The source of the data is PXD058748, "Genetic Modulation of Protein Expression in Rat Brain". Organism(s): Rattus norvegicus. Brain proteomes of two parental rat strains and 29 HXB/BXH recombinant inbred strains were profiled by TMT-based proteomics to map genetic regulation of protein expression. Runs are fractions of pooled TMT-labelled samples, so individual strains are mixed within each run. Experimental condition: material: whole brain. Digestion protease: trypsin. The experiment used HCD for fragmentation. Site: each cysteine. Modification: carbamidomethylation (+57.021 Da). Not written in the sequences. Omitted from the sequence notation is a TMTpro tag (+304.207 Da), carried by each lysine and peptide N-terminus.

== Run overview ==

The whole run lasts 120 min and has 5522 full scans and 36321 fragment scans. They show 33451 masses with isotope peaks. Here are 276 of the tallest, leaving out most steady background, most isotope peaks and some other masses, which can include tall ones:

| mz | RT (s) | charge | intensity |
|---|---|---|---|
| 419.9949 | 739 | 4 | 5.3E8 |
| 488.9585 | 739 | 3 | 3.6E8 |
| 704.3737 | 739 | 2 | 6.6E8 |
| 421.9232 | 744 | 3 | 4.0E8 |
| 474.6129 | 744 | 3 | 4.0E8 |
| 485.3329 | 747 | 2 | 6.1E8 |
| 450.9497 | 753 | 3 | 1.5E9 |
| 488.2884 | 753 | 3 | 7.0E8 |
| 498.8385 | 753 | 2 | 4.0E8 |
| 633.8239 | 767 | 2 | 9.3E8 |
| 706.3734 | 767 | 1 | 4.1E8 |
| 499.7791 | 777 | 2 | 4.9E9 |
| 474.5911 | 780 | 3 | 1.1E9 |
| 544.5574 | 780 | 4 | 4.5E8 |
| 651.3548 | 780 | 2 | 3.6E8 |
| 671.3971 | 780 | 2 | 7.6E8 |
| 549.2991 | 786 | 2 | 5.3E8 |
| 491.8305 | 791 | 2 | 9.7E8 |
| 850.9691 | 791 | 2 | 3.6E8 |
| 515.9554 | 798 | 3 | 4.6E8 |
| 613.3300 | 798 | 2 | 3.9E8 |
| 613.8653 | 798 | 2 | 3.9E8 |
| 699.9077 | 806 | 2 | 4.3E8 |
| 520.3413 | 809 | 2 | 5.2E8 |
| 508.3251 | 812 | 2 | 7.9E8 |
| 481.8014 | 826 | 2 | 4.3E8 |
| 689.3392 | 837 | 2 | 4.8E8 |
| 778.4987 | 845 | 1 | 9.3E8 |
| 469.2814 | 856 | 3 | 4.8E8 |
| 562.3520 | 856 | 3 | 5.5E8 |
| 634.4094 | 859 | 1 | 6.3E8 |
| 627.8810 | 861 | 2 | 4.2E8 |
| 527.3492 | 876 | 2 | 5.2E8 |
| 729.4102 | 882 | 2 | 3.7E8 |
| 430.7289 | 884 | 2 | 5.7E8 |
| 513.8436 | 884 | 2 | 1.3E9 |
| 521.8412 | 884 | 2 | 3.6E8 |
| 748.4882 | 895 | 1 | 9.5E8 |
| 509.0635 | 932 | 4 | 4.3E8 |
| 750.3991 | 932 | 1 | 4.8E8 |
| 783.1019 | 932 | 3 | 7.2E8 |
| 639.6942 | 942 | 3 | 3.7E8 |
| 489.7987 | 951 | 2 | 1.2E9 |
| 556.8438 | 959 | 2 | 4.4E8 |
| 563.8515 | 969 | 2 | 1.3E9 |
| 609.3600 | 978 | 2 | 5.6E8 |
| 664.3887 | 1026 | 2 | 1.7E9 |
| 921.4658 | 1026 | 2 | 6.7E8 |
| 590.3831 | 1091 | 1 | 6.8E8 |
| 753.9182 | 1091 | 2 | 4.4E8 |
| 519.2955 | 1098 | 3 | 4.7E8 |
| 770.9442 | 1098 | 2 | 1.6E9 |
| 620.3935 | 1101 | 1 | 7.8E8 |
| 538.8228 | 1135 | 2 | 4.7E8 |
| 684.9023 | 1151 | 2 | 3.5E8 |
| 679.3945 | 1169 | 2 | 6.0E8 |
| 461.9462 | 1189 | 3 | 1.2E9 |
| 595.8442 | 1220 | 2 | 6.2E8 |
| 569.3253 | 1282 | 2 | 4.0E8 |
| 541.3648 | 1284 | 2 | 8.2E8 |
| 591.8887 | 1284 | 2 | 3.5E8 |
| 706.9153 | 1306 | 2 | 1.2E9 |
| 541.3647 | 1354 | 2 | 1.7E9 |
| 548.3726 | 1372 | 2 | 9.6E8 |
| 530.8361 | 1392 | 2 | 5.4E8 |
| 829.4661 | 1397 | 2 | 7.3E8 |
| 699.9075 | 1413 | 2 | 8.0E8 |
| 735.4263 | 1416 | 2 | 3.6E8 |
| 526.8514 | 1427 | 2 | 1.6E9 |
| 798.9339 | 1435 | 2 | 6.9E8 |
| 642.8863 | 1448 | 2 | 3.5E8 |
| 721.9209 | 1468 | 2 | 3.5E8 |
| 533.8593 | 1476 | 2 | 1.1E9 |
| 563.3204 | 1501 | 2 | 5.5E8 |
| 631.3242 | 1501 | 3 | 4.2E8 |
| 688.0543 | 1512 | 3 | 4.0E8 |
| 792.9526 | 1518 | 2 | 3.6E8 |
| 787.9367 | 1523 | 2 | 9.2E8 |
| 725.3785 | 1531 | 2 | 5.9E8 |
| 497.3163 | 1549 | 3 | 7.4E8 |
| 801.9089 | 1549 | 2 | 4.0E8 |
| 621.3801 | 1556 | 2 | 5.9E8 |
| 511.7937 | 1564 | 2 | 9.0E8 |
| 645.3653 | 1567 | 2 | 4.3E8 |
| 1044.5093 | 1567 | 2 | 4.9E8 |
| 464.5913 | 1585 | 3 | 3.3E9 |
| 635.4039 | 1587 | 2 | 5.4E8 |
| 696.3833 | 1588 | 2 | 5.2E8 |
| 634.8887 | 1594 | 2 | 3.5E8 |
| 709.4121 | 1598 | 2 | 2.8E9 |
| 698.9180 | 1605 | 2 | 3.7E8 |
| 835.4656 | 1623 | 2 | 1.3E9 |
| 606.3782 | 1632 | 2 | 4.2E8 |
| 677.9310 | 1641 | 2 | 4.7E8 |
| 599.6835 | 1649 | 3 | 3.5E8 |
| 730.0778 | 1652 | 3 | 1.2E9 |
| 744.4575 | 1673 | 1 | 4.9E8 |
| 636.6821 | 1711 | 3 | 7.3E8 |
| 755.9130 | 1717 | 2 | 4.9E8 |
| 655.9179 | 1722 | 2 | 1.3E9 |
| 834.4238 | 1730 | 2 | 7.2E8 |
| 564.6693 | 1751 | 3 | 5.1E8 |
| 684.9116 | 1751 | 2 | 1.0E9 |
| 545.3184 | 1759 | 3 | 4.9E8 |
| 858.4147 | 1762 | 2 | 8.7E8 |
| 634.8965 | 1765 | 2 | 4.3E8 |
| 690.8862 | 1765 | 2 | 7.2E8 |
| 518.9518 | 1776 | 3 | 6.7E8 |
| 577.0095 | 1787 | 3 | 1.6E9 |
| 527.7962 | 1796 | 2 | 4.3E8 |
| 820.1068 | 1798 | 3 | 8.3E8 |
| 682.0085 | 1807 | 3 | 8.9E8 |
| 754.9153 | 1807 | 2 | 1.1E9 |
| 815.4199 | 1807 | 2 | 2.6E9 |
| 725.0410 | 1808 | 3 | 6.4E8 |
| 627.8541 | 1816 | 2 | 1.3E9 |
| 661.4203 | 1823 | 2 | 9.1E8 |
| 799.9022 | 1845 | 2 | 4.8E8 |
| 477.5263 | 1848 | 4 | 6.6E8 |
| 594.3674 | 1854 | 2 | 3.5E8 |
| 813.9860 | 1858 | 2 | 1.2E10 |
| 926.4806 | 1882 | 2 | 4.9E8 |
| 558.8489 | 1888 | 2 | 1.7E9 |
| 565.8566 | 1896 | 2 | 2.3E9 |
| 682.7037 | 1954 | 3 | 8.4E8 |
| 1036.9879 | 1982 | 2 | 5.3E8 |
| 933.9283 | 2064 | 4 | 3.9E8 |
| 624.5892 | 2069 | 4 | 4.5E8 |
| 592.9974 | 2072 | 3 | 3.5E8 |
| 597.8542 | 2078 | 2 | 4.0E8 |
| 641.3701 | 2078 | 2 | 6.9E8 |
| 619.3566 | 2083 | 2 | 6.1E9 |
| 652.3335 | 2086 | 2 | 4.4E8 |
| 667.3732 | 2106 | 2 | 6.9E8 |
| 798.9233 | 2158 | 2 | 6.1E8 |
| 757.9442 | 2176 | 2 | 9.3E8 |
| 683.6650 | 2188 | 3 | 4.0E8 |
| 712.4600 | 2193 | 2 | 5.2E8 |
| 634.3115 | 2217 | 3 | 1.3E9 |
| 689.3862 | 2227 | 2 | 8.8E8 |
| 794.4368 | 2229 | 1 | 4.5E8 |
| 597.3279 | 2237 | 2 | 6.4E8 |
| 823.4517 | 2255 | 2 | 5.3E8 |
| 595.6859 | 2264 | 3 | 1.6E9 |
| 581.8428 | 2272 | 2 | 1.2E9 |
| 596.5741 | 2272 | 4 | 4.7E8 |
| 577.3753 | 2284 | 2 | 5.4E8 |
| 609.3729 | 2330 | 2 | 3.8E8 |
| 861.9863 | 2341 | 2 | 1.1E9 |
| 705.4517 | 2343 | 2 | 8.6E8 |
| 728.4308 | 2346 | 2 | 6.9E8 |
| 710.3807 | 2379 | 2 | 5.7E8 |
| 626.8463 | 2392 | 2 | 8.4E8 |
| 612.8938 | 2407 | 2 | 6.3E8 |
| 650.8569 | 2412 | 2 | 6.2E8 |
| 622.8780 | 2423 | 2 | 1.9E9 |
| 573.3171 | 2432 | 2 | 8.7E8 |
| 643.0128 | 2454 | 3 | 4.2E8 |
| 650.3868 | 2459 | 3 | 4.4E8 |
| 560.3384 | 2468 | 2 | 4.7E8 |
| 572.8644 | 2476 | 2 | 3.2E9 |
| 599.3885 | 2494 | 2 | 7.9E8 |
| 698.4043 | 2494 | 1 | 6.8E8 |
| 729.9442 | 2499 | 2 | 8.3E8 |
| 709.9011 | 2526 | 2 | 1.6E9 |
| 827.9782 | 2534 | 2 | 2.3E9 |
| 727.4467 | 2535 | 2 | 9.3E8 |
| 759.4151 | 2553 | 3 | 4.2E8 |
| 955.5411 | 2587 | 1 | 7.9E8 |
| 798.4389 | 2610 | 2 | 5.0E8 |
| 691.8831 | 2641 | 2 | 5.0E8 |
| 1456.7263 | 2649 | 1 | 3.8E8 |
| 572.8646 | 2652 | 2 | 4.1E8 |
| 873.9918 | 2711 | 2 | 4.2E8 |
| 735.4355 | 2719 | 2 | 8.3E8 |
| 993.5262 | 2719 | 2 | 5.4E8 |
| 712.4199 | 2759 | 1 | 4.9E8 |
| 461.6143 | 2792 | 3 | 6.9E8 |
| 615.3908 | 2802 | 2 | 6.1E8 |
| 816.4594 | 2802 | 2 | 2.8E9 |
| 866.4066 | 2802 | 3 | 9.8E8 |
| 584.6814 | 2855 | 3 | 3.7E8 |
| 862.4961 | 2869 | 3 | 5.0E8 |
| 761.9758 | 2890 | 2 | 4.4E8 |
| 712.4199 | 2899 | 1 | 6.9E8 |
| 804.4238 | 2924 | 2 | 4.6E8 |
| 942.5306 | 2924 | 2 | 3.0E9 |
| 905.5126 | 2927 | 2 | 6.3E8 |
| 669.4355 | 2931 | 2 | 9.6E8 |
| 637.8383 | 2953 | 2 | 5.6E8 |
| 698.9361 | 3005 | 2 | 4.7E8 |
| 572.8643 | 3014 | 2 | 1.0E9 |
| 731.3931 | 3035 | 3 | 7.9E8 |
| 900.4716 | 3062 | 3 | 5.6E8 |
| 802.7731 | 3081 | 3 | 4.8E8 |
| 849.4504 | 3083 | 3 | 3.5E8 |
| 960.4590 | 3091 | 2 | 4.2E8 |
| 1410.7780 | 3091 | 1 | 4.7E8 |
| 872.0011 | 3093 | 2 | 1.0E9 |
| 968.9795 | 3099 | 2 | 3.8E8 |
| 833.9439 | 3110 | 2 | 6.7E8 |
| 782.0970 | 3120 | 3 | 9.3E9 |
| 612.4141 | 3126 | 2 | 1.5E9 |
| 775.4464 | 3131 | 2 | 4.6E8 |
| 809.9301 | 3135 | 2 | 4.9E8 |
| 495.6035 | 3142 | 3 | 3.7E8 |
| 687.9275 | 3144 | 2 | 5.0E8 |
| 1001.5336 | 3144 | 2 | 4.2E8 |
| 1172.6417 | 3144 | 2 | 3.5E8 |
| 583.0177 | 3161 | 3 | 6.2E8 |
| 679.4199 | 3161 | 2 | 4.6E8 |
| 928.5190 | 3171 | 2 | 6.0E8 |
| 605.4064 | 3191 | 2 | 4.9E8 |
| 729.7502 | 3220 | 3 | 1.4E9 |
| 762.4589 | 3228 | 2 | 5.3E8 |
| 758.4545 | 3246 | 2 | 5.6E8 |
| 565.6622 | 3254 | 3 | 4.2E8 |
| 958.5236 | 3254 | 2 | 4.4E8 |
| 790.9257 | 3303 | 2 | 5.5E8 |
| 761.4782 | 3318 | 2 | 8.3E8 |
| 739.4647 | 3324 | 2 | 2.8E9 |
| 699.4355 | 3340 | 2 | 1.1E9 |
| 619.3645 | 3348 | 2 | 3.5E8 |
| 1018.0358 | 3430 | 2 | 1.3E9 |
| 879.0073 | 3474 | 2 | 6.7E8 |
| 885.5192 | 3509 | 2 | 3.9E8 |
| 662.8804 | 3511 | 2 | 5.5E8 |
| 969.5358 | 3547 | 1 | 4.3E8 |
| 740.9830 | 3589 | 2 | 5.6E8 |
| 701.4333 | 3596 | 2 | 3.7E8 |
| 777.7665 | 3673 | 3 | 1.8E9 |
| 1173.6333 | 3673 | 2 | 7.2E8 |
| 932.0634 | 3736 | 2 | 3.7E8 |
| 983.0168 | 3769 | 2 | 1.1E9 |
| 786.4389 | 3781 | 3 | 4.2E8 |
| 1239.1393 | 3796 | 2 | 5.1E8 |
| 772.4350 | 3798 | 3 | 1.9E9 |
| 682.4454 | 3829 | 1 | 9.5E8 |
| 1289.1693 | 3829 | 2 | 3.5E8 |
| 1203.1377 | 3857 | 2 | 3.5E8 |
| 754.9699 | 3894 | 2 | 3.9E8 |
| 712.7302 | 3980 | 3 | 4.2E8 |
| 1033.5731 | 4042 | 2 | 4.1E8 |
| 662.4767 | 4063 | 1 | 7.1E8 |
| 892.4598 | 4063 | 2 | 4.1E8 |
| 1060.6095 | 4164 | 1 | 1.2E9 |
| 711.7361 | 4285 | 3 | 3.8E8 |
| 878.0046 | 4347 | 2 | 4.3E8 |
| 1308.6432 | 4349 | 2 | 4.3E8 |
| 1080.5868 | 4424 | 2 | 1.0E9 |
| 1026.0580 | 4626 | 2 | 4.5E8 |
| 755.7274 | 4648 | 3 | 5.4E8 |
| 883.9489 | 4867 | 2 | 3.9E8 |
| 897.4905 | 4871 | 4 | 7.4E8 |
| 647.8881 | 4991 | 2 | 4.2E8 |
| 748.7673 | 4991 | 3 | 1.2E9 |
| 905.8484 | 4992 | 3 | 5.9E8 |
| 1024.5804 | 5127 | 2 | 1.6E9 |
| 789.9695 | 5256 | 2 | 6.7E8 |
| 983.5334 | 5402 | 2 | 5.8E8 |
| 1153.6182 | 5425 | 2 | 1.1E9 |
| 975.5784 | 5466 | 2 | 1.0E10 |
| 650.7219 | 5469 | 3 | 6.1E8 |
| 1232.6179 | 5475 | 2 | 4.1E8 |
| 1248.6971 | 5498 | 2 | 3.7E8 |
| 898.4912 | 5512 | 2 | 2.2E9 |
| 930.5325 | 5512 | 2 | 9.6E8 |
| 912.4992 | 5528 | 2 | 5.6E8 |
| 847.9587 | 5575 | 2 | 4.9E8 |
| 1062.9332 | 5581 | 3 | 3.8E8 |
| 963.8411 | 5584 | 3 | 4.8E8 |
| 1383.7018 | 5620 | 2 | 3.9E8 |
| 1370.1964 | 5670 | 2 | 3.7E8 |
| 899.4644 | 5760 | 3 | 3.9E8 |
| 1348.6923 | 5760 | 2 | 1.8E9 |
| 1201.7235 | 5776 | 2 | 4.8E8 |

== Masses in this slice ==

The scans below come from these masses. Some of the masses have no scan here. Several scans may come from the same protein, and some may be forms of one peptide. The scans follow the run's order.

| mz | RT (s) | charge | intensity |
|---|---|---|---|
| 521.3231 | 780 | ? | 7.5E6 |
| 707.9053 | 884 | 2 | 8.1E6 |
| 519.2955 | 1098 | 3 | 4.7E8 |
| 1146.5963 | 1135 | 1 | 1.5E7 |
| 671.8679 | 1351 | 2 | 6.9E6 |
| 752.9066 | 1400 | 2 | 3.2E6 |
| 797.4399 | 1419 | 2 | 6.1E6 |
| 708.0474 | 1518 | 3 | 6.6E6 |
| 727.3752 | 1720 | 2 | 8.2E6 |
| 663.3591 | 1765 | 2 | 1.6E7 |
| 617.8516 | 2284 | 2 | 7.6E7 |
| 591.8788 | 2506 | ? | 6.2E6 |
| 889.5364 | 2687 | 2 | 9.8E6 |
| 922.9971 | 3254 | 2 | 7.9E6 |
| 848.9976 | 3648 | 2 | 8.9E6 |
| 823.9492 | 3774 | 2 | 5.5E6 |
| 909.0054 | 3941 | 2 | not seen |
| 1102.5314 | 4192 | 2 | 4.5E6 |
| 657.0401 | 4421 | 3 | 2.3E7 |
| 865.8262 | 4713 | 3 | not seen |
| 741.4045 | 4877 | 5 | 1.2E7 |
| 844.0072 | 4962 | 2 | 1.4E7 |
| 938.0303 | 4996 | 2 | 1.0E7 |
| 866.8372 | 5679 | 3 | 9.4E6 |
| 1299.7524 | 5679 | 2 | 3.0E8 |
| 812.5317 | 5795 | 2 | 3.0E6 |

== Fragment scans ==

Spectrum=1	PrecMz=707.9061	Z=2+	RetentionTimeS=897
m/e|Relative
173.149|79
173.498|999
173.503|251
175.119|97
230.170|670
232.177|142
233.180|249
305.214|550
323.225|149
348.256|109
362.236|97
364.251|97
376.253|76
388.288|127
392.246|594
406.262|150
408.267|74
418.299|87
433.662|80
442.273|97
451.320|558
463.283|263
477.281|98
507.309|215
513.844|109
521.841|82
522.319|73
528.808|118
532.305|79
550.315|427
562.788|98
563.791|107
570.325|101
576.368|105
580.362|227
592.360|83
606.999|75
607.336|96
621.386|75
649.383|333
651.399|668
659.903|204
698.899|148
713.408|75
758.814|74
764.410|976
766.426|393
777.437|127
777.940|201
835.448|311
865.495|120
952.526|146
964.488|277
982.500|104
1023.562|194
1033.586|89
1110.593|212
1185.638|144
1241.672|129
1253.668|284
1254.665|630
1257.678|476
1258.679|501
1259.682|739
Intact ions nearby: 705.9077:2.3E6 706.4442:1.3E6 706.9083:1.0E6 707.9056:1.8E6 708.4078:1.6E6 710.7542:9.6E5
Peak identities: 451.320 [y1], 580.362 [y2], 651.399 [y3], 766.426 [y4], 865.495 [y5], 952.526 [y6], 1023.562 [y7], 392.246 [b1], 463.283 [b2], 550.315 [b3], 649.383 [b4], 764.410 [b5], 835.448 [b6], 964.488 [b7], 532.305 [b3-H2O], 364.251 [a1], 522.319 [a3], 621.386 [a4], 698.899 [prec-H2O(2+)], 305.214 [whole tag]
Suggested sequence: SASVDAEK
Chance of being right: 0.99
From: Cullin-4B (Cul4b, A6JMK5)

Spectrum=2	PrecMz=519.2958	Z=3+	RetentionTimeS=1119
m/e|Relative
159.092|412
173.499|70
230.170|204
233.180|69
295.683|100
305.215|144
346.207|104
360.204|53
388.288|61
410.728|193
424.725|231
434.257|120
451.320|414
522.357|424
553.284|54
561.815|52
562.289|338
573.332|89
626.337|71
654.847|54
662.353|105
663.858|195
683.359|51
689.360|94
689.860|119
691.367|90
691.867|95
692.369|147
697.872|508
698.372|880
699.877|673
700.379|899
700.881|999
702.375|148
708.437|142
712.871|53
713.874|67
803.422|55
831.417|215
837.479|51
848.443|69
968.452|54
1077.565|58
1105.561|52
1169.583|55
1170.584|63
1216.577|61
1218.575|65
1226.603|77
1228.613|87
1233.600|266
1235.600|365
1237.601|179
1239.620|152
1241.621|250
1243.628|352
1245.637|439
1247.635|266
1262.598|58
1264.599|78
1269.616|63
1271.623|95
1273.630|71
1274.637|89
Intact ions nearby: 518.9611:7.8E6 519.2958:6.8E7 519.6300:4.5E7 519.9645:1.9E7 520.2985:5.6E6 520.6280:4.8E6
Peak identities: 451.320 [y1], 522.357 [y2], 708.437 [y3], 837.479 [y4], 561.815 [y6(2+)], 434.257 [b1], 295.683 [b2(2+)], 360.204 [b3(2+)], 848.443 [b4], 424.725 [b4(2+)], 1105.561 [b6], 553.284 [b6(2+)], 346.207 [y3-NH3(2+)], 410.728 [y4-NH3(2+)], 573.332 [b2-NH3], 702.375 [b3-NH3], 831.417 [b4-NH3], 1077.565 [a6], 159.092 [imm W], 305.215 [whole tag]
Suggested sequence: EREEWAK
Chance of being right: 0.99
From: Cytochrome b-c1 complex subunit 7 (Uqcrb, K3W4V0)

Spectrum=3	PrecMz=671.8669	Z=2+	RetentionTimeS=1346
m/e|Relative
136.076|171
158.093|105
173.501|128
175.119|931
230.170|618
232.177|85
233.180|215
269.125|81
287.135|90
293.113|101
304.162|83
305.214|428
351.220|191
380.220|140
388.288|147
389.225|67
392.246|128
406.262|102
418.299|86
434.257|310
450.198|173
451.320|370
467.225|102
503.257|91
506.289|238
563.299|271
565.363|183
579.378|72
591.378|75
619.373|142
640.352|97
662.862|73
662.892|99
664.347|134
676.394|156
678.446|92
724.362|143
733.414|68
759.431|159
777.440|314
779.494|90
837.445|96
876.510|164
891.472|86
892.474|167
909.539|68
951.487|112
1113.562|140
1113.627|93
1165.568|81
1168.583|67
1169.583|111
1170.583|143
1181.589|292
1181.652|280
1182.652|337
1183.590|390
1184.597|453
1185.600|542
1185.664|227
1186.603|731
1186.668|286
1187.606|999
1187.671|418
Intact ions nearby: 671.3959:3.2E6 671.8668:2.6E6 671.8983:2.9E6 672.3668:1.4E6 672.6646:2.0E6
Peak identities: 175.119 [y1], 304.162 [y2], 467.225 [y3], 724.362 [y6], 837.445 [y7], 951.487 [y8], 392.246 [b1], 506.289 [b2], 619.373 [b3], 676.394 [b4], 777.440 [b5], 876.510 [b6], 158.093 [y1-NH3], 287.135 [y2-NH3], 450.198 [y3-NH3], 759.431 [b5-H2O], 591.378 [a3], 662.862 [prec-H2O(2+)], 136.076 [imm Y], 305.214 [whole tag]
Suggested sequence: SNIGTVYER
Chance of being right: 0.99
From: MAP kinase-activating death domain protein (Madd, O08873)

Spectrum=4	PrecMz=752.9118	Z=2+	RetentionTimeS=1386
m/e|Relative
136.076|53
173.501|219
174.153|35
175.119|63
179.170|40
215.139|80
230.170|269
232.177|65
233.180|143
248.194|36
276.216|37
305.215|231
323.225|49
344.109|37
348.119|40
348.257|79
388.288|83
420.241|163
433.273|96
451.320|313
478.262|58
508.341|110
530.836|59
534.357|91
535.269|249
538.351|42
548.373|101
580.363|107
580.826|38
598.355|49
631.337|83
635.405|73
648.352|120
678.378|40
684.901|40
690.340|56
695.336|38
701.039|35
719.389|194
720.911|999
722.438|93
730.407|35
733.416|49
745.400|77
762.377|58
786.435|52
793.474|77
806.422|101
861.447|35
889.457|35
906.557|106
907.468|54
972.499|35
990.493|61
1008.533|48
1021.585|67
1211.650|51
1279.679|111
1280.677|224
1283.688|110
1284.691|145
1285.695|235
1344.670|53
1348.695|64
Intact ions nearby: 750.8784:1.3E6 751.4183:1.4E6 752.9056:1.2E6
Peak identities: 451.320 [y1], 598.355 [y2], 786.435 [y4], 420.241 [b1], 535.269 [b2], 648.352 [b3], 719.389 [b4], 806.422 [b5], 907.468 [b6], 534.357 [y2-CH4SO], 635.405 [y3-CH4SO], 722.438 [y4-CH4SO], 793.474 [y5-CH4SO], 906.557 [y6-CH4SO], 1021.585 [y7-CH4SO], 889.457 [b6-H2O], 720.911 [prec-CH4SO(2+)], 305.215 [whole tag]
Suggested sequence: DDLASTM(ox)K
Chance of being right: 0.99
From: Galactose-1-phosphate uridylyltransferase (Galt, P43424)

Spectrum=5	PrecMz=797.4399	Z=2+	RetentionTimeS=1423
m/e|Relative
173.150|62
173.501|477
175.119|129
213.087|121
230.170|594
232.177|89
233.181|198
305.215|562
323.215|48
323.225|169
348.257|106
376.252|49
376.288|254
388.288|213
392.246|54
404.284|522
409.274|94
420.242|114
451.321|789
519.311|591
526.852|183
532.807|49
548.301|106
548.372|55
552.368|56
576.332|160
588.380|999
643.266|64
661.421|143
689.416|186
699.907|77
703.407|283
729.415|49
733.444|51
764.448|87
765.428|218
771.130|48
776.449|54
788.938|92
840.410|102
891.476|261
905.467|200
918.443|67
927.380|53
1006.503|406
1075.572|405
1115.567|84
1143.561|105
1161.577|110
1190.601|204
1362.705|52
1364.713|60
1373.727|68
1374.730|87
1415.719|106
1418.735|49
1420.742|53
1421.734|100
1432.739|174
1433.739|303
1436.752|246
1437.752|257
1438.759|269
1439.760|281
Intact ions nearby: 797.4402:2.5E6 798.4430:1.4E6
Peak identities: 451.321 [y1], 588.380 [y2], 703.407 [y3], 905.467 [y5], 1075.572 [y7], 1190.601 [y8], 404.284 [b1], 519.311 [b2], 576.332 [b3], 689.416 [b4], 776.449 [b5], 891.476 [b6], 1006.503 [b7], 1143.561 [b8], 376.288 [a1], 661.421 [a4], 1115.567 [a8], 305.215 [whole tag]
Suggested sequence: VDGLSDDHK
Chance of being right: 0.99
From: Ras-related GTP-binding protein (Rragc, A0ABK0LH83)

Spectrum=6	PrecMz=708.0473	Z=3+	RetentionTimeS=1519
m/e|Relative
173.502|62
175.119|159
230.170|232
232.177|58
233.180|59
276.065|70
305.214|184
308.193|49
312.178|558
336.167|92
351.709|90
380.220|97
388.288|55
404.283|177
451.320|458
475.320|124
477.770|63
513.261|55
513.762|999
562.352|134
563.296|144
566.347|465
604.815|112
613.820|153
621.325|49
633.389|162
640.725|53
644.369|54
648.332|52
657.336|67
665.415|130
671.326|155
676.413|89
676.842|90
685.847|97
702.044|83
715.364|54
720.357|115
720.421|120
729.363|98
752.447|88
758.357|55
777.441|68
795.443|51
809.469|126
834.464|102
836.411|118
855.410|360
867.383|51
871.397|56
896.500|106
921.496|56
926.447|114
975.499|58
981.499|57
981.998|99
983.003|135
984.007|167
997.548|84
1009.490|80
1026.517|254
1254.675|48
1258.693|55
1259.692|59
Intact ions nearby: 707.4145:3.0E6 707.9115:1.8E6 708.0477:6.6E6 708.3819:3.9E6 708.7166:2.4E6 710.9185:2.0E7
Peak identities: 451.320 [y1], 566.347 [y2], 665.415 [y3], 752.447 [y4], 809.469 [y5], 896.500 [y6], 997.548 [y7], 1026.517 [b6], 513.762 [b6(2+)], 563.296 [b7(2+)], 613.820 [b8(2+)], 657.336 [b9(2+)], 685.847 [b10(2+)], 729.363 [b11(2+)], 836.411 [b13(2+)], 644.369 [b3-NH3], 1009.490 [b6-NH3], 604.815 [b8-H2O(2+)], 648.332 [b9-H2O(2+)], 676.842 [b10-H2O(2+)], 720.357 [b11-H2O(2+)], 702.044 [prec-H2O(3+)], 305.214 [whole tag]
Suggested sequence: REAYSDVTSGSVDK
Chance of being right: 0.99
From: G-protein coupled receptor-associated sorting protein 1 (Gprasp1, Q920R4)

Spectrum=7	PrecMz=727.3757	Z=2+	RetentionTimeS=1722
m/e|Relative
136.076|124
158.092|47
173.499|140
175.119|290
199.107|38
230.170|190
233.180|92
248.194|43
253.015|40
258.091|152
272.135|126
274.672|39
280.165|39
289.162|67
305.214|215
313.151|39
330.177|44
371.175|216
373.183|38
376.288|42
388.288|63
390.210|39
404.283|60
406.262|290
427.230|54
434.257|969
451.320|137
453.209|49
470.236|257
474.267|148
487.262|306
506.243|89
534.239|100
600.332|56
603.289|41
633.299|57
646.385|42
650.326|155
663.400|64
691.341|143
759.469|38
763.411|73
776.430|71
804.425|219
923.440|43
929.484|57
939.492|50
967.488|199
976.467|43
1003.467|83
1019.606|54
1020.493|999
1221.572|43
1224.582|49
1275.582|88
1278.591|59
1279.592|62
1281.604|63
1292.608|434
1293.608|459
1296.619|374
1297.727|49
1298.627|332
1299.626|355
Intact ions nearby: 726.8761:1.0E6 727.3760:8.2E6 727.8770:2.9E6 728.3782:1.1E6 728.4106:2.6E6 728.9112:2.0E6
Peak identities: 175.119 [y1], 289.162 [y2], 390.210 [y3], 487.262 [y4], 650.326 [y5], 763.411 [y6], 923.440 [y7], 1020.493 [y8], 434.257 [b1], 691.341 [b3], 804.425 [b4], 967.488 [b5], 158.092 [y1-NH3], 272.135 [y2-NH3], 373.183 [y3-NH3], 470.236 [y4-NH3], 633.299 [y5-NH3], 1003.467 [y8-NH3], 406.262 [a1], 776.430 [a4], 939.492 [a5], 199.107 [PT internal], 258.091 [PC internal], 313.151 [PTN internal], 371.175 [PCL internal], 534.239 [PCLY internal], 136.076 [imm Y], 305.214 [whole tag]
Suggested sequence: EPCLYPTNR
Chance of being right: 0.99
From: G-protein coupled receptor-associated sorting protein 1 (Gprasp1, Q920R4)

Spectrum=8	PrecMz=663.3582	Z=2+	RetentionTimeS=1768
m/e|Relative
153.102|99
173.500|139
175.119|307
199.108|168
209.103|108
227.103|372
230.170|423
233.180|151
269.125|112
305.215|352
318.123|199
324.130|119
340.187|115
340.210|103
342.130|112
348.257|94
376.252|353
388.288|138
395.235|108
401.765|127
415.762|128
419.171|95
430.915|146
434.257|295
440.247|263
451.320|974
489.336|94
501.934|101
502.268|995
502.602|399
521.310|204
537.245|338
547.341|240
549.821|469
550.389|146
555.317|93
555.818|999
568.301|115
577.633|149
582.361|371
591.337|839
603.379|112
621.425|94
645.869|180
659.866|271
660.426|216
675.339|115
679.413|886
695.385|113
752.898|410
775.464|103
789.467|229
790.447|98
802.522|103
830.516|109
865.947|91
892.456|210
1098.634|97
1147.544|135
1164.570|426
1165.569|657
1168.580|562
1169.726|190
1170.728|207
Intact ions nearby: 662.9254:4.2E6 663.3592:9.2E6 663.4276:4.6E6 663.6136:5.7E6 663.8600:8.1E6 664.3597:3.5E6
Peak identities: 175.119 [y1], 537.245 [y4], 269.125 [y4(2+)], 892.456 [y7], 434.257 [b1], 547.341 [b2], 660.426 [b3], 789.467 [b4], 318.123 [y2-NH3], 419.171 [y3-NH3], 305.215 [whole tag]
Suggested sequence: ELLETTCR
Chance of being right: 0.90
From: Acetyl-coenzyme A synthetase (Acss1, D3ZZN3)

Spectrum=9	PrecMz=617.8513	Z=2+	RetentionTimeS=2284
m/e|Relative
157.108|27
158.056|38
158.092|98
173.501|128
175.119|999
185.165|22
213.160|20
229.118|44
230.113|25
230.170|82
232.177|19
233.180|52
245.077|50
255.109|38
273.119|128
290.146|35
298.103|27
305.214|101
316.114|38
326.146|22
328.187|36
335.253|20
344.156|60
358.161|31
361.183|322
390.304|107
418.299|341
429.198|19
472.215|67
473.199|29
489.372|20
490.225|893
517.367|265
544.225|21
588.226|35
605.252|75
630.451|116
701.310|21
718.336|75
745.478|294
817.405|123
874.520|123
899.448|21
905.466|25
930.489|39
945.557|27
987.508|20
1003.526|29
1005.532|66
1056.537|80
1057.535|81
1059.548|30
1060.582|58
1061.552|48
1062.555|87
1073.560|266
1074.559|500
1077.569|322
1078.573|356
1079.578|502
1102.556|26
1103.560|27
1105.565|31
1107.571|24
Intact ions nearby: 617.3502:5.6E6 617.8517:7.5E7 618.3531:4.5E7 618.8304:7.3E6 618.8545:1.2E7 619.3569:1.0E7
Peak identities: 175.119 [y1], 290.146 [y2], 361.183 [y3], 490.225 [y4], 718.336 [y6], 817.405 [y7], 418.299 [b1], 517.367 [b2], 745.478 [b4], 874.520 [b5], 945.557 [b6], 1060.582 [b7], 157.108 [y1-H2O], 158.092 [y1-NH3], 273.119 [y2-NH3], 344.156 [y3-NH3], 472.215 [y4-H2O], 473.199 [y4-NH3], 701.310 [y6-NH3], 390.304 [a1], 489.372 [a2], 229.118 [DI internal], 298.103 [EAD-H2O internal], 316.114 [EAD internal], 328.187 [VDI internal], 358.161 [DIE internal], 429.198 [DIEA internal], 305.214 [whole tag]
Suggested sequence: LVDIEADR
Chance of being right: 0.55
Other candidates: LVIDEDAR - 0.20

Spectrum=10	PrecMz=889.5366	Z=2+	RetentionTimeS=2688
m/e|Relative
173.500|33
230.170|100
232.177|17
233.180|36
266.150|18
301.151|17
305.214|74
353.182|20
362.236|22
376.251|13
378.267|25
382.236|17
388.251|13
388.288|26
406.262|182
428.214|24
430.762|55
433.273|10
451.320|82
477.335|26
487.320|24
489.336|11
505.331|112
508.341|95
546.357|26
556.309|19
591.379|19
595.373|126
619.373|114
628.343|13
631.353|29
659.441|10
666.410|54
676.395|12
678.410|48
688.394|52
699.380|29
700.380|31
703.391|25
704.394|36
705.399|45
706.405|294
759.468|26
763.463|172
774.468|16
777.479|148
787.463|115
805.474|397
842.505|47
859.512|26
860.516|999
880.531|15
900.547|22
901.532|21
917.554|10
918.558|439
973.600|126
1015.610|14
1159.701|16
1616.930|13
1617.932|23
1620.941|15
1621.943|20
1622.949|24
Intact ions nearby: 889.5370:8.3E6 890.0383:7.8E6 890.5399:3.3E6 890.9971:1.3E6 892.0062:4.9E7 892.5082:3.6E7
Peak identities: 451.320 [y1], 508.341 [y2], 595.373 [y3], 666.410 [y4], 763.463 [y5], 860.516 [y6], 430.762 [y6(2+)], 973.600 [y7], 1159.701 [y9], 406.262 [b1], 505.331 [b2], 619.373 [b3], 706.405 [b4], 805.474 [b5], 918.558 [b6], 1015.610 [b7], 842.505 [y6-H2O], 487.320 [b2-H2O], 688.394 [b4-H2O], 787.463 [b5-H2O], 900.547 [b6-H2O], 901.532 [b6-NH3], 378.267 [a1], 477.335 [a2], 591.379 [a3], 678.410 [a4], 777.479 [a5], 880.531 [prec-H2O(2+)], 266.150 [PPA internal], 301.151 [VNS internal], 353.182 [PPAS internal], 305.214 [whole tag]
Suggested sequence: TVNSVLPPASGK
Chance of being right: 0.99
From: Treacher Collins Franceschetti syndrome 1, homolog (Predicted), isoform CRA_a (Tcof1_predicted, A6IXE0)

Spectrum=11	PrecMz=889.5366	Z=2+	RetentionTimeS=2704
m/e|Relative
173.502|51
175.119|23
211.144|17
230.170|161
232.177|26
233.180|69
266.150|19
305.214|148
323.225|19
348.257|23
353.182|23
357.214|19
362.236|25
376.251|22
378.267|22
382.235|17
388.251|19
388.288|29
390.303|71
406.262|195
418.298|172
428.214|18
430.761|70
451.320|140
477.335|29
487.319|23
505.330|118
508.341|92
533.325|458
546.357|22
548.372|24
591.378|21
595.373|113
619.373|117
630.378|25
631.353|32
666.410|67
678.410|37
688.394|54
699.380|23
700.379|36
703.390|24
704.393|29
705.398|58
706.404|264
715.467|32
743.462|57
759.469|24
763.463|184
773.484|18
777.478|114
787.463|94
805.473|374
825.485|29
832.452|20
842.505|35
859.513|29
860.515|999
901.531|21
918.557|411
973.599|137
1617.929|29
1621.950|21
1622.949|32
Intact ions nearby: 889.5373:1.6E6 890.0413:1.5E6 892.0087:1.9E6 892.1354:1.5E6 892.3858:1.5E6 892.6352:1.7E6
The same precursor as scan 10 and at about the same time. Shared peaks include scan 10's y1, y2, y3, y4, y5, y6, y6(2+) and y7.
Peak identities: 451.320 [y1], 508.341 [y2], 595.373 [y3], 666.410 [y4], 763.463 [y5], 860.515 [y6], 430.761 [y6(2+)], 973.599 [y7], 406.262 [b1], 505.330 [b2], 619.373 [b3], 706.404 [b4], 805.473 [b5], 918.557 [b6], 842.505 [y6-H2O], 487.319 [b2-H2O], 688.394 [b4-H2O], 787.463 [b5-H2O], 901.531 [b6-NH3], 378.267 [a1], 477.335 [a2], 591.378 [a3], 678.410 [a4], 777.478 [a5], 211.144 [LP internal], 266.150 [PPA internal], 353.182 [PPAS internal], 305.214 [whole tag]
Suggested sequence: TVNSVLPPASGK
Chance of being right: 0.99
From: Treacher Collins Franceschetti syndrome 1, homolog (Predicted), isoform CRA_a (Tcof1_predicted, A6IXE0)

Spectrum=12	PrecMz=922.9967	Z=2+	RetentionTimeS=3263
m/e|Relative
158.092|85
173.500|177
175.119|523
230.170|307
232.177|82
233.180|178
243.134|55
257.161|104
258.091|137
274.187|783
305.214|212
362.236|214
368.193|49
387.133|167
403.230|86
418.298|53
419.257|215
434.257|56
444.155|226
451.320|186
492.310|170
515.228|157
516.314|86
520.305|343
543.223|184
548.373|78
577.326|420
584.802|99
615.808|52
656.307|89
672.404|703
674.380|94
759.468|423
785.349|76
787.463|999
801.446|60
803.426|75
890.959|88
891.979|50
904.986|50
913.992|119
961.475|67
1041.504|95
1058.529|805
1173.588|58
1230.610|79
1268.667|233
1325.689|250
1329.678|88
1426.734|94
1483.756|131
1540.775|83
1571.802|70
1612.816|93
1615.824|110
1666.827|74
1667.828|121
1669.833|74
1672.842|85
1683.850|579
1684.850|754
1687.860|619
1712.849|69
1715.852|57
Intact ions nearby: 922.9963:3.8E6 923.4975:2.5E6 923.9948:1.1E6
Peak identities: 175.119 [y1], 274.187 [y2], 403.230 [y3], 516.314 [y4], 672.404 [y6], 801.446 [y7], 961.475 [y8], 1058.529 [y9], 1268.667 [y11], 1325.689 [y12], 1426.734 [y13], 1483.756 [y14], 362.236 [b1], 419.257 [b2], 520.305 [b3], 577.326 [b4], 674.380 [b5], 787.463 [b6], 1173.588 [b9], 1230.610 [b10], 1329.678 [b11], 1571.802 [b13], 158.092 [y1-NH3], 257.161 [y2-NH3], 1041.504 [y9-NH3], 492.310 [a3], 759.468 [a6], 913.992 [prec-H2O(2+)], 243.134 [LE internal], 258.091 [PC internal], 387.133 [PCE internal], 444.155 [PCEG internal], 543.223 [PCEGV internal], 656.307 [PCEGVL internal], 305.214 [whole tag]
Suggested sequence: GGTGPLPCEGVLEVR
Chance of being right: 0.99
From: RalA-binding protein 1 (Ralbp1, Q62796)

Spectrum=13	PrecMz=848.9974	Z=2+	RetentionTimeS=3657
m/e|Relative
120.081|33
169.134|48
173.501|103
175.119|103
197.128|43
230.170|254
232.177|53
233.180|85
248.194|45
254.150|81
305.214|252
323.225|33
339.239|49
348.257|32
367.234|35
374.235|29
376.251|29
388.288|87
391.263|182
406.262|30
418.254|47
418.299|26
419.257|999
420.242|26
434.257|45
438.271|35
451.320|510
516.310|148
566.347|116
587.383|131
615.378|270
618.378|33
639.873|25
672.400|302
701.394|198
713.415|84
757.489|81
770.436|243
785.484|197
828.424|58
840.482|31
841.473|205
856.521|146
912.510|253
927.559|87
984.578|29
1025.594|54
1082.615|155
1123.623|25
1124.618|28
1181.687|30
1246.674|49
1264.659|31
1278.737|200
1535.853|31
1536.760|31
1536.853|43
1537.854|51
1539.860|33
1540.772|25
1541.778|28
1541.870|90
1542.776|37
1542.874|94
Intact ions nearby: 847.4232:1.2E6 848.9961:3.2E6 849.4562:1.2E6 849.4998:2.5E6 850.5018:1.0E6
Peak identities: 451.320 [y1], 566.347 [y2], 713.415 [y3], 770.436 [y4], 841.473 [y5], 912.510 [y6], 1025.594 [y7], 1082.615 [y8], 1181.687 [y9], 1278.737 [y10], 639.873 [y10(2+)], 419.257 [b1], 516.310 [b2], 615.378 [b3], 672.400 [b4], 785.484 [b5], 856.521 [b6], 927.559 [b7], 984.578 [b8], 1246.674 [b10], 391.263 [a1], 587.383 [a3], 757.489 [a5], 840.482 [prec-NH3(2+)], 169.134 [PV-CO internal], 197.128 [PV internal], 254.150 [PVG internal], 367.234 [PVGI internal], 438.271 [PVGIA internal], 120.081 [imm F], 305.214 [whole tag]
Suggested sequence: NPVGIAAGFDK
Chance of being right: 0.99
From: Dihydroorotate dehydrogenase (quinone), mitochondrial (Dhodh, Q63707)

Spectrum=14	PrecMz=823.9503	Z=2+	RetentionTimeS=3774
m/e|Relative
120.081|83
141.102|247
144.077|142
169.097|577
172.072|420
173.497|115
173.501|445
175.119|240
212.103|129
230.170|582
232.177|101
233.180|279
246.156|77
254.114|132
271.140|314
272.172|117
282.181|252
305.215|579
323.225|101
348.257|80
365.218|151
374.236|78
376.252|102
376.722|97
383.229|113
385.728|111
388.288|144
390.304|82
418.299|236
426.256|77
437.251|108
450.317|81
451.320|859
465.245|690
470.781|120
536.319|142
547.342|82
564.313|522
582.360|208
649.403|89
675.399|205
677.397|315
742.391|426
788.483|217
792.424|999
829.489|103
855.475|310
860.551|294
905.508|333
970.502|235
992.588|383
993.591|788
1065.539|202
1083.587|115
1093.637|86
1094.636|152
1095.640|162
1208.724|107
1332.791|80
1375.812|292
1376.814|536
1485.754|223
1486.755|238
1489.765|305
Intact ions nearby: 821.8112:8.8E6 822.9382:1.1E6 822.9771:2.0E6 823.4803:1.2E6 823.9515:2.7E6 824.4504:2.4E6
Peak identities: 451.320 [y1], 582.360 [y2], 742.391 [y3], 855.475 [y4], 970.502 [y5], 1083.587 [y6], 465.245 [b1], 564.313 [b2], 677.397 [b3], 792.424 [b4], 905.508 [b5], 1065.539 [b6], 437.251 [a1], 536.319 [a2], 649.403 [a3], 305.215 [whole tag]
Suggested sequence: CVIDICMK
Chance of being right: 0.99
From: Eukaryotic translation initiation factor 3 subunit D (Eif3d, Q6AYK8)

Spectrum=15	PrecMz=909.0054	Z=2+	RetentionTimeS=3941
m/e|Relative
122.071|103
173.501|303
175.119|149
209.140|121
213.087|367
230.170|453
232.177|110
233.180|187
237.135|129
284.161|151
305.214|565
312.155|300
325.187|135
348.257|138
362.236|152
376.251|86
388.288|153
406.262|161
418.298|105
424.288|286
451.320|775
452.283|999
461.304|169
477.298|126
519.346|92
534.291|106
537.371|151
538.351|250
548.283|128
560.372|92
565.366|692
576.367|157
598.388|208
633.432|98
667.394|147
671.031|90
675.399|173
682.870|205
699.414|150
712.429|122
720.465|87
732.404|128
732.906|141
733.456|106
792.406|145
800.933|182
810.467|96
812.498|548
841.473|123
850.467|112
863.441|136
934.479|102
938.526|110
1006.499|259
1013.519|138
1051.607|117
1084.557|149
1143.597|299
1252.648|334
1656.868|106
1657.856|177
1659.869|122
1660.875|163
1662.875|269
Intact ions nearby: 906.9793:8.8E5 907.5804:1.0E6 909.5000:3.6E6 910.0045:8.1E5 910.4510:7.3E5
Peak identities: 451.320 [y1], 598.388 [y2], 712.429 [y3], 841.473 [y4], 1013.519 [y6], 1084.557 [y7], 1252.648 [y9], 452.283 [b1], 565.366 [b2], 733.456 [b4], 424.288 [a1], 537.371 [a2], 305.214 [whole tag]
Suggested sequence: FLPAAGDENFK
Chance of being right: 0.99
From: Nucleolar protein 1 (Nop2, D4ACW1)

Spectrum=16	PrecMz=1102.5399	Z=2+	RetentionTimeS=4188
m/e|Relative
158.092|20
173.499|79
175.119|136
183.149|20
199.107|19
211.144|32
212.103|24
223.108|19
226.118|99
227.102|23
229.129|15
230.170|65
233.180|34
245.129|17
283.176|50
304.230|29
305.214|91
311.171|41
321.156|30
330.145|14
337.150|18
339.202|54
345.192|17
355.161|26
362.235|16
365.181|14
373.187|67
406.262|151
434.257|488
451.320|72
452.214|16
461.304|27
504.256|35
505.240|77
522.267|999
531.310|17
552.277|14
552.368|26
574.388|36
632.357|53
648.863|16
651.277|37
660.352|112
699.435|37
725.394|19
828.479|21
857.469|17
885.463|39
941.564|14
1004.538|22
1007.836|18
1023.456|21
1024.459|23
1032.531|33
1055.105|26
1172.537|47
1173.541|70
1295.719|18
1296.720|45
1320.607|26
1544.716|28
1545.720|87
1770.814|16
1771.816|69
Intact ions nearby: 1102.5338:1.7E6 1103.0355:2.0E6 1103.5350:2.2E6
Peak identities: 175.119 [y1], 522.267 [y4], 1172.537 [y9], 1544.716 [y12], 1770.814 [y14], 434.257 [b1], 531.310 [b2], 660.352 [b3], 885.463 [b5], 1032.531 [b6], 158.092 [y1-NH3], 321.156 [y2-NH3], 504.256 [y4-H2O], 505.240 [y4-NH3], 406.262 [a1], 632.357 [a3], 857.469 [a5], 1004.538 [a6], 199.107 [PE-CO internal], 226.118 [PQ internal], 227.102 [PE internal], 245.129 [FP internal], 337.150 [EPQ-H2O internal], 355.161 [EPQ internal], 373.187 [PQF internal], 452.214 [PEPQ internal], 651.277 [PFQYD internal], 305.214 [whole tag]
Suggested sequence: EPEPQFPFQYDPSYR
Chance of being right: 0.95
From: G-protein coupled receptor-associated sorting protein 1 (Gprasp1, Q920R4)

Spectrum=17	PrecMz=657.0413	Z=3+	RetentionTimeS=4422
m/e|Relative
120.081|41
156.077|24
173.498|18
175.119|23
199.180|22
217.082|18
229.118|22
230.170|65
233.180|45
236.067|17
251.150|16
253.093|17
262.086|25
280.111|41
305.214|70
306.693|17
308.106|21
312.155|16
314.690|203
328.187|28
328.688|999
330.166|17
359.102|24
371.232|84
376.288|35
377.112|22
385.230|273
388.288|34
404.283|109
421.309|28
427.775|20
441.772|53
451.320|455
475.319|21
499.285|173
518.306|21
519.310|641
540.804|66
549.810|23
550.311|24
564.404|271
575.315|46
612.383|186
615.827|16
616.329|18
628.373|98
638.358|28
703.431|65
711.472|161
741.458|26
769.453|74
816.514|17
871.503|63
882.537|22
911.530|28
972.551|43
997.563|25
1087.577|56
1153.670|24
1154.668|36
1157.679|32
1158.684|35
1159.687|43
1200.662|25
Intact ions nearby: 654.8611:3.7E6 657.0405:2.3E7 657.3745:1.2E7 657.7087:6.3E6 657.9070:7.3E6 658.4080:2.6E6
Peak identities: 451.320 [y1], 564.404 [y2], 711.472 [y3], 871.503 [y4], 972.551 [y5], 1087.577 [y6], 1200.662 [y7], 404.283 [b1], 519.310 [b2], 328.688 [b3(2+)], 769.453 [b4], 385.230 [b4(2+)], 882.537 [b5], 441.772 [b5(2+)], 997.563 [b6], 499.285 [b6(2+)], 549.810 [b7(2+)], 638.358 [b3-H2O], 540.804 [b7-H2O(2+)], 376.288 [a1], 628.373 [a3], 741.458 [a4], 217.082 [DT internal], 229.118 [ID internal], 251.150 [HI internal], 253.093 [DH internal], 262.086 [TC internal], 280.111 [CF-CO internal], 308.106 [CF internal], 312.155 [IDT-H2O internal], 330.166 [IDT internal], 359.102 [DTC-H2O internal], 377.112 [DTC internal], 120.081 [imm F], 305.214 [whole tag], 550.311 [b7(2+)+i]
Suggested sequence: VDHIIDTCFLK
Chance of being right: 0.99
From: Cullin-4B (Cul4b, A6JMK5)

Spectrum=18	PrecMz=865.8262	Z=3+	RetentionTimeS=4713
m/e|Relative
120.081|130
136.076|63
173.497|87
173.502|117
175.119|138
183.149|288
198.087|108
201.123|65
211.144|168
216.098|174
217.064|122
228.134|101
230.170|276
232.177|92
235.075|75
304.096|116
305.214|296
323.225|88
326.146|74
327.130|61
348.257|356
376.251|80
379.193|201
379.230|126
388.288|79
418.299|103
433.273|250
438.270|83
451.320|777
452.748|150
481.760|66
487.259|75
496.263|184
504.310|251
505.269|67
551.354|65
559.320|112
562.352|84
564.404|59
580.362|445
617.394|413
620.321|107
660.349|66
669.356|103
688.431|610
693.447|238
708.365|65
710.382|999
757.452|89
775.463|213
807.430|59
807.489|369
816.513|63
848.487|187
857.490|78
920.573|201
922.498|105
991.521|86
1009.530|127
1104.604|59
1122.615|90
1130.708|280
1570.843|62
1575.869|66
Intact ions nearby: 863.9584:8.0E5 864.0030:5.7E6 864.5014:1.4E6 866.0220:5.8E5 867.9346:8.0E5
Peak identities: 451.320 [y1], 580.362 [y2], 693.447 [y3], 807.489 [y4], 920.573 [y5], 1130.708 [y7], 433.273 [b1], 504.310 [b2], 617.394 [b3], 688.431 [b4], 775.463 [b5], 922.498 [b6], 1009.530 [b7], 1122.615 [b8], 562.352 [y2-H2O], 757.452 [b5-H2O], 991.521 [b7-H2O], 1104.604 [b8-H2O], 183.149 [PI-CO internal], 198.087 [NT-H2O internal], 201.123 [SL internal], 211.144 [PI internal], 216.098 [NT internal], 217.064 [SM(ox)-H2O internal], 228.134 [LN internal], 235.075 [SM(ox) internal], 438.270 [PILN internal], 551.354 [PILNL internal], 305.214 [whole tag]
Suggested sequence: QALASM(ox)SLNTQPILNLEK
Chance of being right: 0.99
From: MAP kinase-activating death domain protein (Madd, O08873)

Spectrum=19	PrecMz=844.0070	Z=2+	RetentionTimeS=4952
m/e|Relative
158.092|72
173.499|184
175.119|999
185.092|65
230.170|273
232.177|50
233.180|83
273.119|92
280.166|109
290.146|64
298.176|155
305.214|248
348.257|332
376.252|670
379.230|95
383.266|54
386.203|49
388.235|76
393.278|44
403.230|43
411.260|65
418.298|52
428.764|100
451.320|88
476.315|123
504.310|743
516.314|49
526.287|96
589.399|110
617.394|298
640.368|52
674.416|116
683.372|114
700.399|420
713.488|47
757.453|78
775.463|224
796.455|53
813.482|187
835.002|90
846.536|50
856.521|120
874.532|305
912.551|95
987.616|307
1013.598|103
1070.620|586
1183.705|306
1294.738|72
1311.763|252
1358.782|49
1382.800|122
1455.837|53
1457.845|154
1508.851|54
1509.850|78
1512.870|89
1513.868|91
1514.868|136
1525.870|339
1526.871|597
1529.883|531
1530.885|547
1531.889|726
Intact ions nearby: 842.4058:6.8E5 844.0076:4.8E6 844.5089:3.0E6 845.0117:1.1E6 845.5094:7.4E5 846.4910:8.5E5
Peak identities: 175.119 [y1], 290.146 [y2], 403.230 [y3], 516.314 [y4], 700.399 [y6], 813.482 [y7], 912.551 [y8], 1013.598 [y9], 1070.620 [y10], 1183.705 [y11], 1311.763 [y12], 376.252 [b1], 504.310 [b2], 617.394 [b3], 674.416 [b4], 775.463 [b5], 874.532 [b6], 987.616 [b7], 158.092 [y1-NH3], 273.119 [y2-NH3], 386.203 [y3-NH3], 683.372 [y6-NH3], 796.455 [y7-NH3], 1294.738 [y12-NH3], 757.453 [b5-H2O], 856.521 [b6-H2O], 348.257 [a1], 476.315 [a2], 589.399 [a3], 846.536 [a6], 835.002 [prec-H2O(2+)], 185.092 [PS internal], 280.166 [LPS-H2O internal], 298.176 [LPS internal], 411.260 [TVLP internal], 526.287 [PSLID internal], 305.214 [whole tag]
Suggested sequence: AQIGTVLPSLIDR
Chance of being right: 0.99
From: Cytoplasmic linker associated protein 1 (Clasp1, F1LNQ9)

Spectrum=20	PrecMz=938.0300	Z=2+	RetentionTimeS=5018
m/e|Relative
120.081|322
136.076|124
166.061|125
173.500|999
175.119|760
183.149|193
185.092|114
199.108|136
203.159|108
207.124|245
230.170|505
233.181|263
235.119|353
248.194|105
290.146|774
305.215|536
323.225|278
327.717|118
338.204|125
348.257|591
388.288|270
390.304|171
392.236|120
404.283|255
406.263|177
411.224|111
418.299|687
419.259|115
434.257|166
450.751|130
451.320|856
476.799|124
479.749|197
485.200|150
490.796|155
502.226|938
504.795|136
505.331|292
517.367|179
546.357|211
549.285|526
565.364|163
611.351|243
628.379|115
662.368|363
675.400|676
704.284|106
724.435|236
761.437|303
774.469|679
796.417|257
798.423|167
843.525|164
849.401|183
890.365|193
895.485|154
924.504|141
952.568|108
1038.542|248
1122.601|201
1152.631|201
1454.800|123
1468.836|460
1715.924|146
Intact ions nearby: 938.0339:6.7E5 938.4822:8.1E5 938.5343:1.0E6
Peak identities: 451.320 [y1], 611.351 [y2], 724.435 [y3], 434.257 [b1], 549.285 [b2], 662.368 [b3], 761.437 [b4], 924.504 [b5], 1038.542 [b6], 406.263 [a1], 136.076 [imm Y], 305.215 [whole tag]
Suggested sequence: EDLVYNIICK
Chance of being right: 0.99
From: receptor protein-tyrosine kinase (Ephb2, F1MAJ0)

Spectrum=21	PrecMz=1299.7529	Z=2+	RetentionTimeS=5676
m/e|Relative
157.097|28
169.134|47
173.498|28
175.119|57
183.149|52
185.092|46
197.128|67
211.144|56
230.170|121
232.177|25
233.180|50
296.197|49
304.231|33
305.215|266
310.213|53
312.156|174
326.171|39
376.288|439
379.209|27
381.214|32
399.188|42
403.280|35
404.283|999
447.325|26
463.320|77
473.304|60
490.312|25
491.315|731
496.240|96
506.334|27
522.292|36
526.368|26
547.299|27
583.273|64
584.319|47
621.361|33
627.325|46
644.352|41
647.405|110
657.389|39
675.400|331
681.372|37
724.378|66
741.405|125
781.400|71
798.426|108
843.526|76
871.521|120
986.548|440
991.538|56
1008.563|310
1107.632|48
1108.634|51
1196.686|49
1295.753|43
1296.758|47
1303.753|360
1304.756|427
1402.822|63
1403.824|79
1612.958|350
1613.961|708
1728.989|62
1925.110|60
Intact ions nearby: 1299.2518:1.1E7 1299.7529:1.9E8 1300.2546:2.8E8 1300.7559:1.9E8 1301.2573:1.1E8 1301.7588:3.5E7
Peak identities: 175.119 [y1], 379.209 [y3], 547.299 [y5], 644.352 [y6], 741.405 [y7], 798.426 [y8], 1008.563 [y10], 1107.632 [y11], 1303.753 [y13], 1402.822 [y14], 1612.958 [y16], 404.283 [b1], 491.315 [b2], 675.400 [b4], 871.521 [b6], 986.548 [b7], 1196.686 [b9], 1295.753 [b10], 627.325 [y6-NH3], 724.378 [y7-NH3], 781.400 [y8-NH3], 991.538 [y10-NH3], 473.304 [b2-H2O], 657.389 [b4-H2O], 376.288 [a1], 463.320 [a2], 647.405 [a4], 843.526 [a6], 157.097 [SP-CO internal], 169.134 [PV-CO internal], 183.149 [PI-CO internal], 185.092 [SP internal], 197.128 [PV internal], 211.144 [PI internal], 296.197 [VPV internal], 310.213 [PIV internal], 312.156 [PVD internal], 326.171 [DPI internal], 381.214 [PSPV internal], 399.188 [SPVD internal], 496.240 [PSPVD internal], 506.334 [PIVPV internal], 522.292 [PVDPI internal], 621.361 [PVDPIV internal], 305.215 [whole tag], 1108.634 [y11+i], 1296.758 [b10+i], 1304.756 [y13+i], 1403.824 [y14+i]
Suggested sequence: VSPSPVDPIVPVVPIGPPPAGFR
Chance of being right: 0.99
From: Pyruvate carboxylase, mitochondrial (Pc, P52873)

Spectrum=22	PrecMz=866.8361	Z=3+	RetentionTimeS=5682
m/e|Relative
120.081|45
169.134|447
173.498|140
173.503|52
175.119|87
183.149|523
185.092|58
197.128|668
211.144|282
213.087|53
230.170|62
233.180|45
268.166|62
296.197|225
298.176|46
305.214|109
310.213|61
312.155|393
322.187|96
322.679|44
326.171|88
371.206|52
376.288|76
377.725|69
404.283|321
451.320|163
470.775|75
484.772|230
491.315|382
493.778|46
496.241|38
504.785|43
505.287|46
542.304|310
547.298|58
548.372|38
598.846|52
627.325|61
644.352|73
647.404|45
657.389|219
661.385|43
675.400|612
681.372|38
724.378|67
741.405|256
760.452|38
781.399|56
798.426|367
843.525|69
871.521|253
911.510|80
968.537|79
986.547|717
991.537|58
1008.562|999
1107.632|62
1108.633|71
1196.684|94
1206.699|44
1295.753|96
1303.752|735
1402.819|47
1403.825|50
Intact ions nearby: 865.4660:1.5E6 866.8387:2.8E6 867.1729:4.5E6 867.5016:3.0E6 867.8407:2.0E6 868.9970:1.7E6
The same neutral mass as scan 21, in a different charge state and at about the same time. The peaks in common include that scan's y5, y6, y7, y8, y10, y11, y13 and y14.
Peak identities: 175.119 [y1], 322.187 [y2], 547.298 [y5], 644.352 [y6], 322.679 [y6(2+)], 741.405 [y7], 371.206 [y7(2+)], 798.426 [y8], 911.510 [y9], 1008.562 [y10], 504.785 [y10(2+)], 1107.632 [y11], 1206.699 [y12], 1303.752 [y13], 1402.819 [y14], 404.283 [b1], 491.315 [b2], 675.400 [b4], 871.521 [b6], 986.547 [b7], 1196.684 [b9], 1295.753 [b10], 627.325 [y6-NH3], 724.378 [y7-NH3], 781.399 [y8-NH3], 991.537 [y10-NH3], 657.389 [b4-H2O], 968.537 [b7-H2O], 376.288 [a1], 647.404 [a4], 843.525 [a6], 169.134 [PV-CO internal], 183.149 [PI-CO internal], 185.092 [SP internal], 197.128 [PV internal], 211.144 [PI internal], 213.087 [DP internal], 268.166 [PIG internal], 296.197 [VPV internal], 310.213 [PIV internal], 312.155 [PVD internal], 326.171 [DPI internal], 496.241 [PSPVD internal], 120.081 [imm F], 305.214 [whole tag], 505.287 [y10(2+)+i], 1108.633 [y11+i], 1403.825 [y14+i]
Suggested sequence: VSPSPVDPIVPVVPIGPPPAGFR
Chance of being right: 0.99
From: Pyruvate carboxylase, mitochondrial (Pc, P52873)

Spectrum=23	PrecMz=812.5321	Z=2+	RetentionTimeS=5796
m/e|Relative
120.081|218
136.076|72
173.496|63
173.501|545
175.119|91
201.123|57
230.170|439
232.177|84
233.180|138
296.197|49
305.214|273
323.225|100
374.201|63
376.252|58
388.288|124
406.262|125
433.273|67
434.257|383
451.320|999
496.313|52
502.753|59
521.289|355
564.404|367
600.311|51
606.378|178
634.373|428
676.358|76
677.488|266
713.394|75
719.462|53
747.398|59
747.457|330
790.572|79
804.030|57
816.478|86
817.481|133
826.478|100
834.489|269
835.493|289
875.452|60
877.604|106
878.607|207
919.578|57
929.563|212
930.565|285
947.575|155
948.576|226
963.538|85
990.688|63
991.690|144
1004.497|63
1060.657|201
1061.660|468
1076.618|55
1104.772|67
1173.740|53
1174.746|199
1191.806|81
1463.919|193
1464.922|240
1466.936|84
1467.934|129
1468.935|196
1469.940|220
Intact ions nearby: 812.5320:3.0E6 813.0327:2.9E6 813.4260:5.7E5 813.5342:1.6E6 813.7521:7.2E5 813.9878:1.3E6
Peak identities: 451.320 [y1], 564.404 [y2], 677.488 [y3], 790.572 [y4], 877.604 [y5], 990.688 [y6], 434.257 [b1], 521.289 [b2], 634.373 [b3], 747.457 [b4], 834.489 [b5], 947.575 [b6], 1060.657 [b7], 1173.740 [b8], 816.478 [b5-H2O], 929.563 [b6-H2O], 406.262 [a1], 606.378 [a3], 719.462 [a4], 919.578 [a6], 201.123 [SI internal], 305.214 [whole tag], 835.493 [b5+i]
Suggested sequence: ESILSLLIK
Chance of being right: 0.99
From: E3 ubiquitin-protein ligase (Ubr3, D4A7F0)

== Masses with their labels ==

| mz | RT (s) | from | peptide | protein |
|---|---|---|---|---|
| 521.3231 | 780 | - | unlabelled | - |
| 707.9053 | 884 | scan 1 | SASVDAEK | Cul4b |
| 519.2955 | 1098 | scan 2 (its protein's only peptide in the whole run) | EREEWAK | Uqcrb (rests on one peptide) |
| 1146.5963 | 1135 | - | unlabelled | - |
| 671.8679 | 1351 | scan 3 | SNIGTVYER | Madd |
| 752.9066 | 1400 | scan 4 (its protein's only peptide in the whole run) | DDLASTM(ox)K | Galt (rests on one peptide) |
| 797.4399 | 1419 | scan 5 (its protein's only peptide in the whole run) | VDGLSDDHK | Rragc (rests on one peptide) |
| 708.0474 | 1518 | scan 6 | REAYSDVTSGSVDK | Gprasp1 |
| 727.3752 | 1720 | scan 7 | EPCLYPTNR | Gprasp1 |
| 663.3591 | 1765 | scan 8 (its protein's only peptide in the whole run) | ELLETTCR | Acss1 (rests on one peptide) |
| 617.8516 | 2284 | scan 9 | LVDIEADR (uncertain) | - |
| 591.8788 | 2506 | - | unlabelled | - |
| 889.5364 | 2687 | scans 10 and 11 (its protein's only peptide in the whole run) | TVNSVLPPASGK | Treacher Collins Franceschetti syndrome 1, homolog (Predicted), isoform CRA_a (A6IXE0) (rests on one peptide) |
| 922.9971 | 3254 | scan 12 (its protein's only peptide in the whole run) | GGTGPLPCEGVLEVR | Ralbp1 (rests on one peptide) |
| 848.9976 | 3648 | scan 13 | NPVGIAAGFDK | Dhodh |
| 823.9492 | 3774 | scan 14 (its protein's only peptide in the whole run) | CVIDICMK | Eif3d (rests on one peptide) |
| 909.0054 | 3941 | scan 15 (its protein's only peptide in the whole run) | FLPAAGDENFK | Nop2 (rests on one peptide) |
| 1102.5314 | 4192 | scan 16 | EPEPQFPFQYDPSYR | Gprasp1 |
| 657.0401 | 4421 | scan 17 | VDHIIDTCFLK | Cul4b |
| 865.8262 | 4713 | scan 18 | QALASM(ox)SLNTQPILNLEK | Madd |
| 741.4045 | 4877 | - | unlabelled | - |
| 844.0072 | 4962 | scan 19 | AQIGTVLPSLIDR | Clasp1 |
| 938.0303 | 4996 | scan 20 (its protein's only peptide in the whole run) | EDLVYNIICK | Ephb2 (rests on one peptide) |
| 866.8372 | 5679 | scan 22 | VSPSPVDPIVPVVPIGPPPAGFR | Pc |
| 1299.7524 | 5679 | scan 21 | VSPSPVDPIVPVVPIGPPPAGFR | Pc |
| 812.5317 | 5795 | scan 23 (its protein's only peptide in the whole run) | ESILSLLIK | Ubr3 (rests on one peptide) |

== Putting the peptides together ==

- Scans 1 and 17: 2 peptides of Cullin-4B (Cul4b, A6JMK5). These scans cover residues 584-594 and 678-685 of its 971 residues.
- Scans 3 and 18: 2 peptides of MAP kinase-activating death domain protein (Madd, O08873). These scans cover residues 429-446 and 1424-1432 of its 1602 residues.
- Scans 6, 7 and 16: 3 peptides of G-protein coupled receptor-associated sorting protein 1 (Gprasp1, Q920R4). These scans cover residues 335-348, 677-685 and 1055-1069 of its 1346 residues.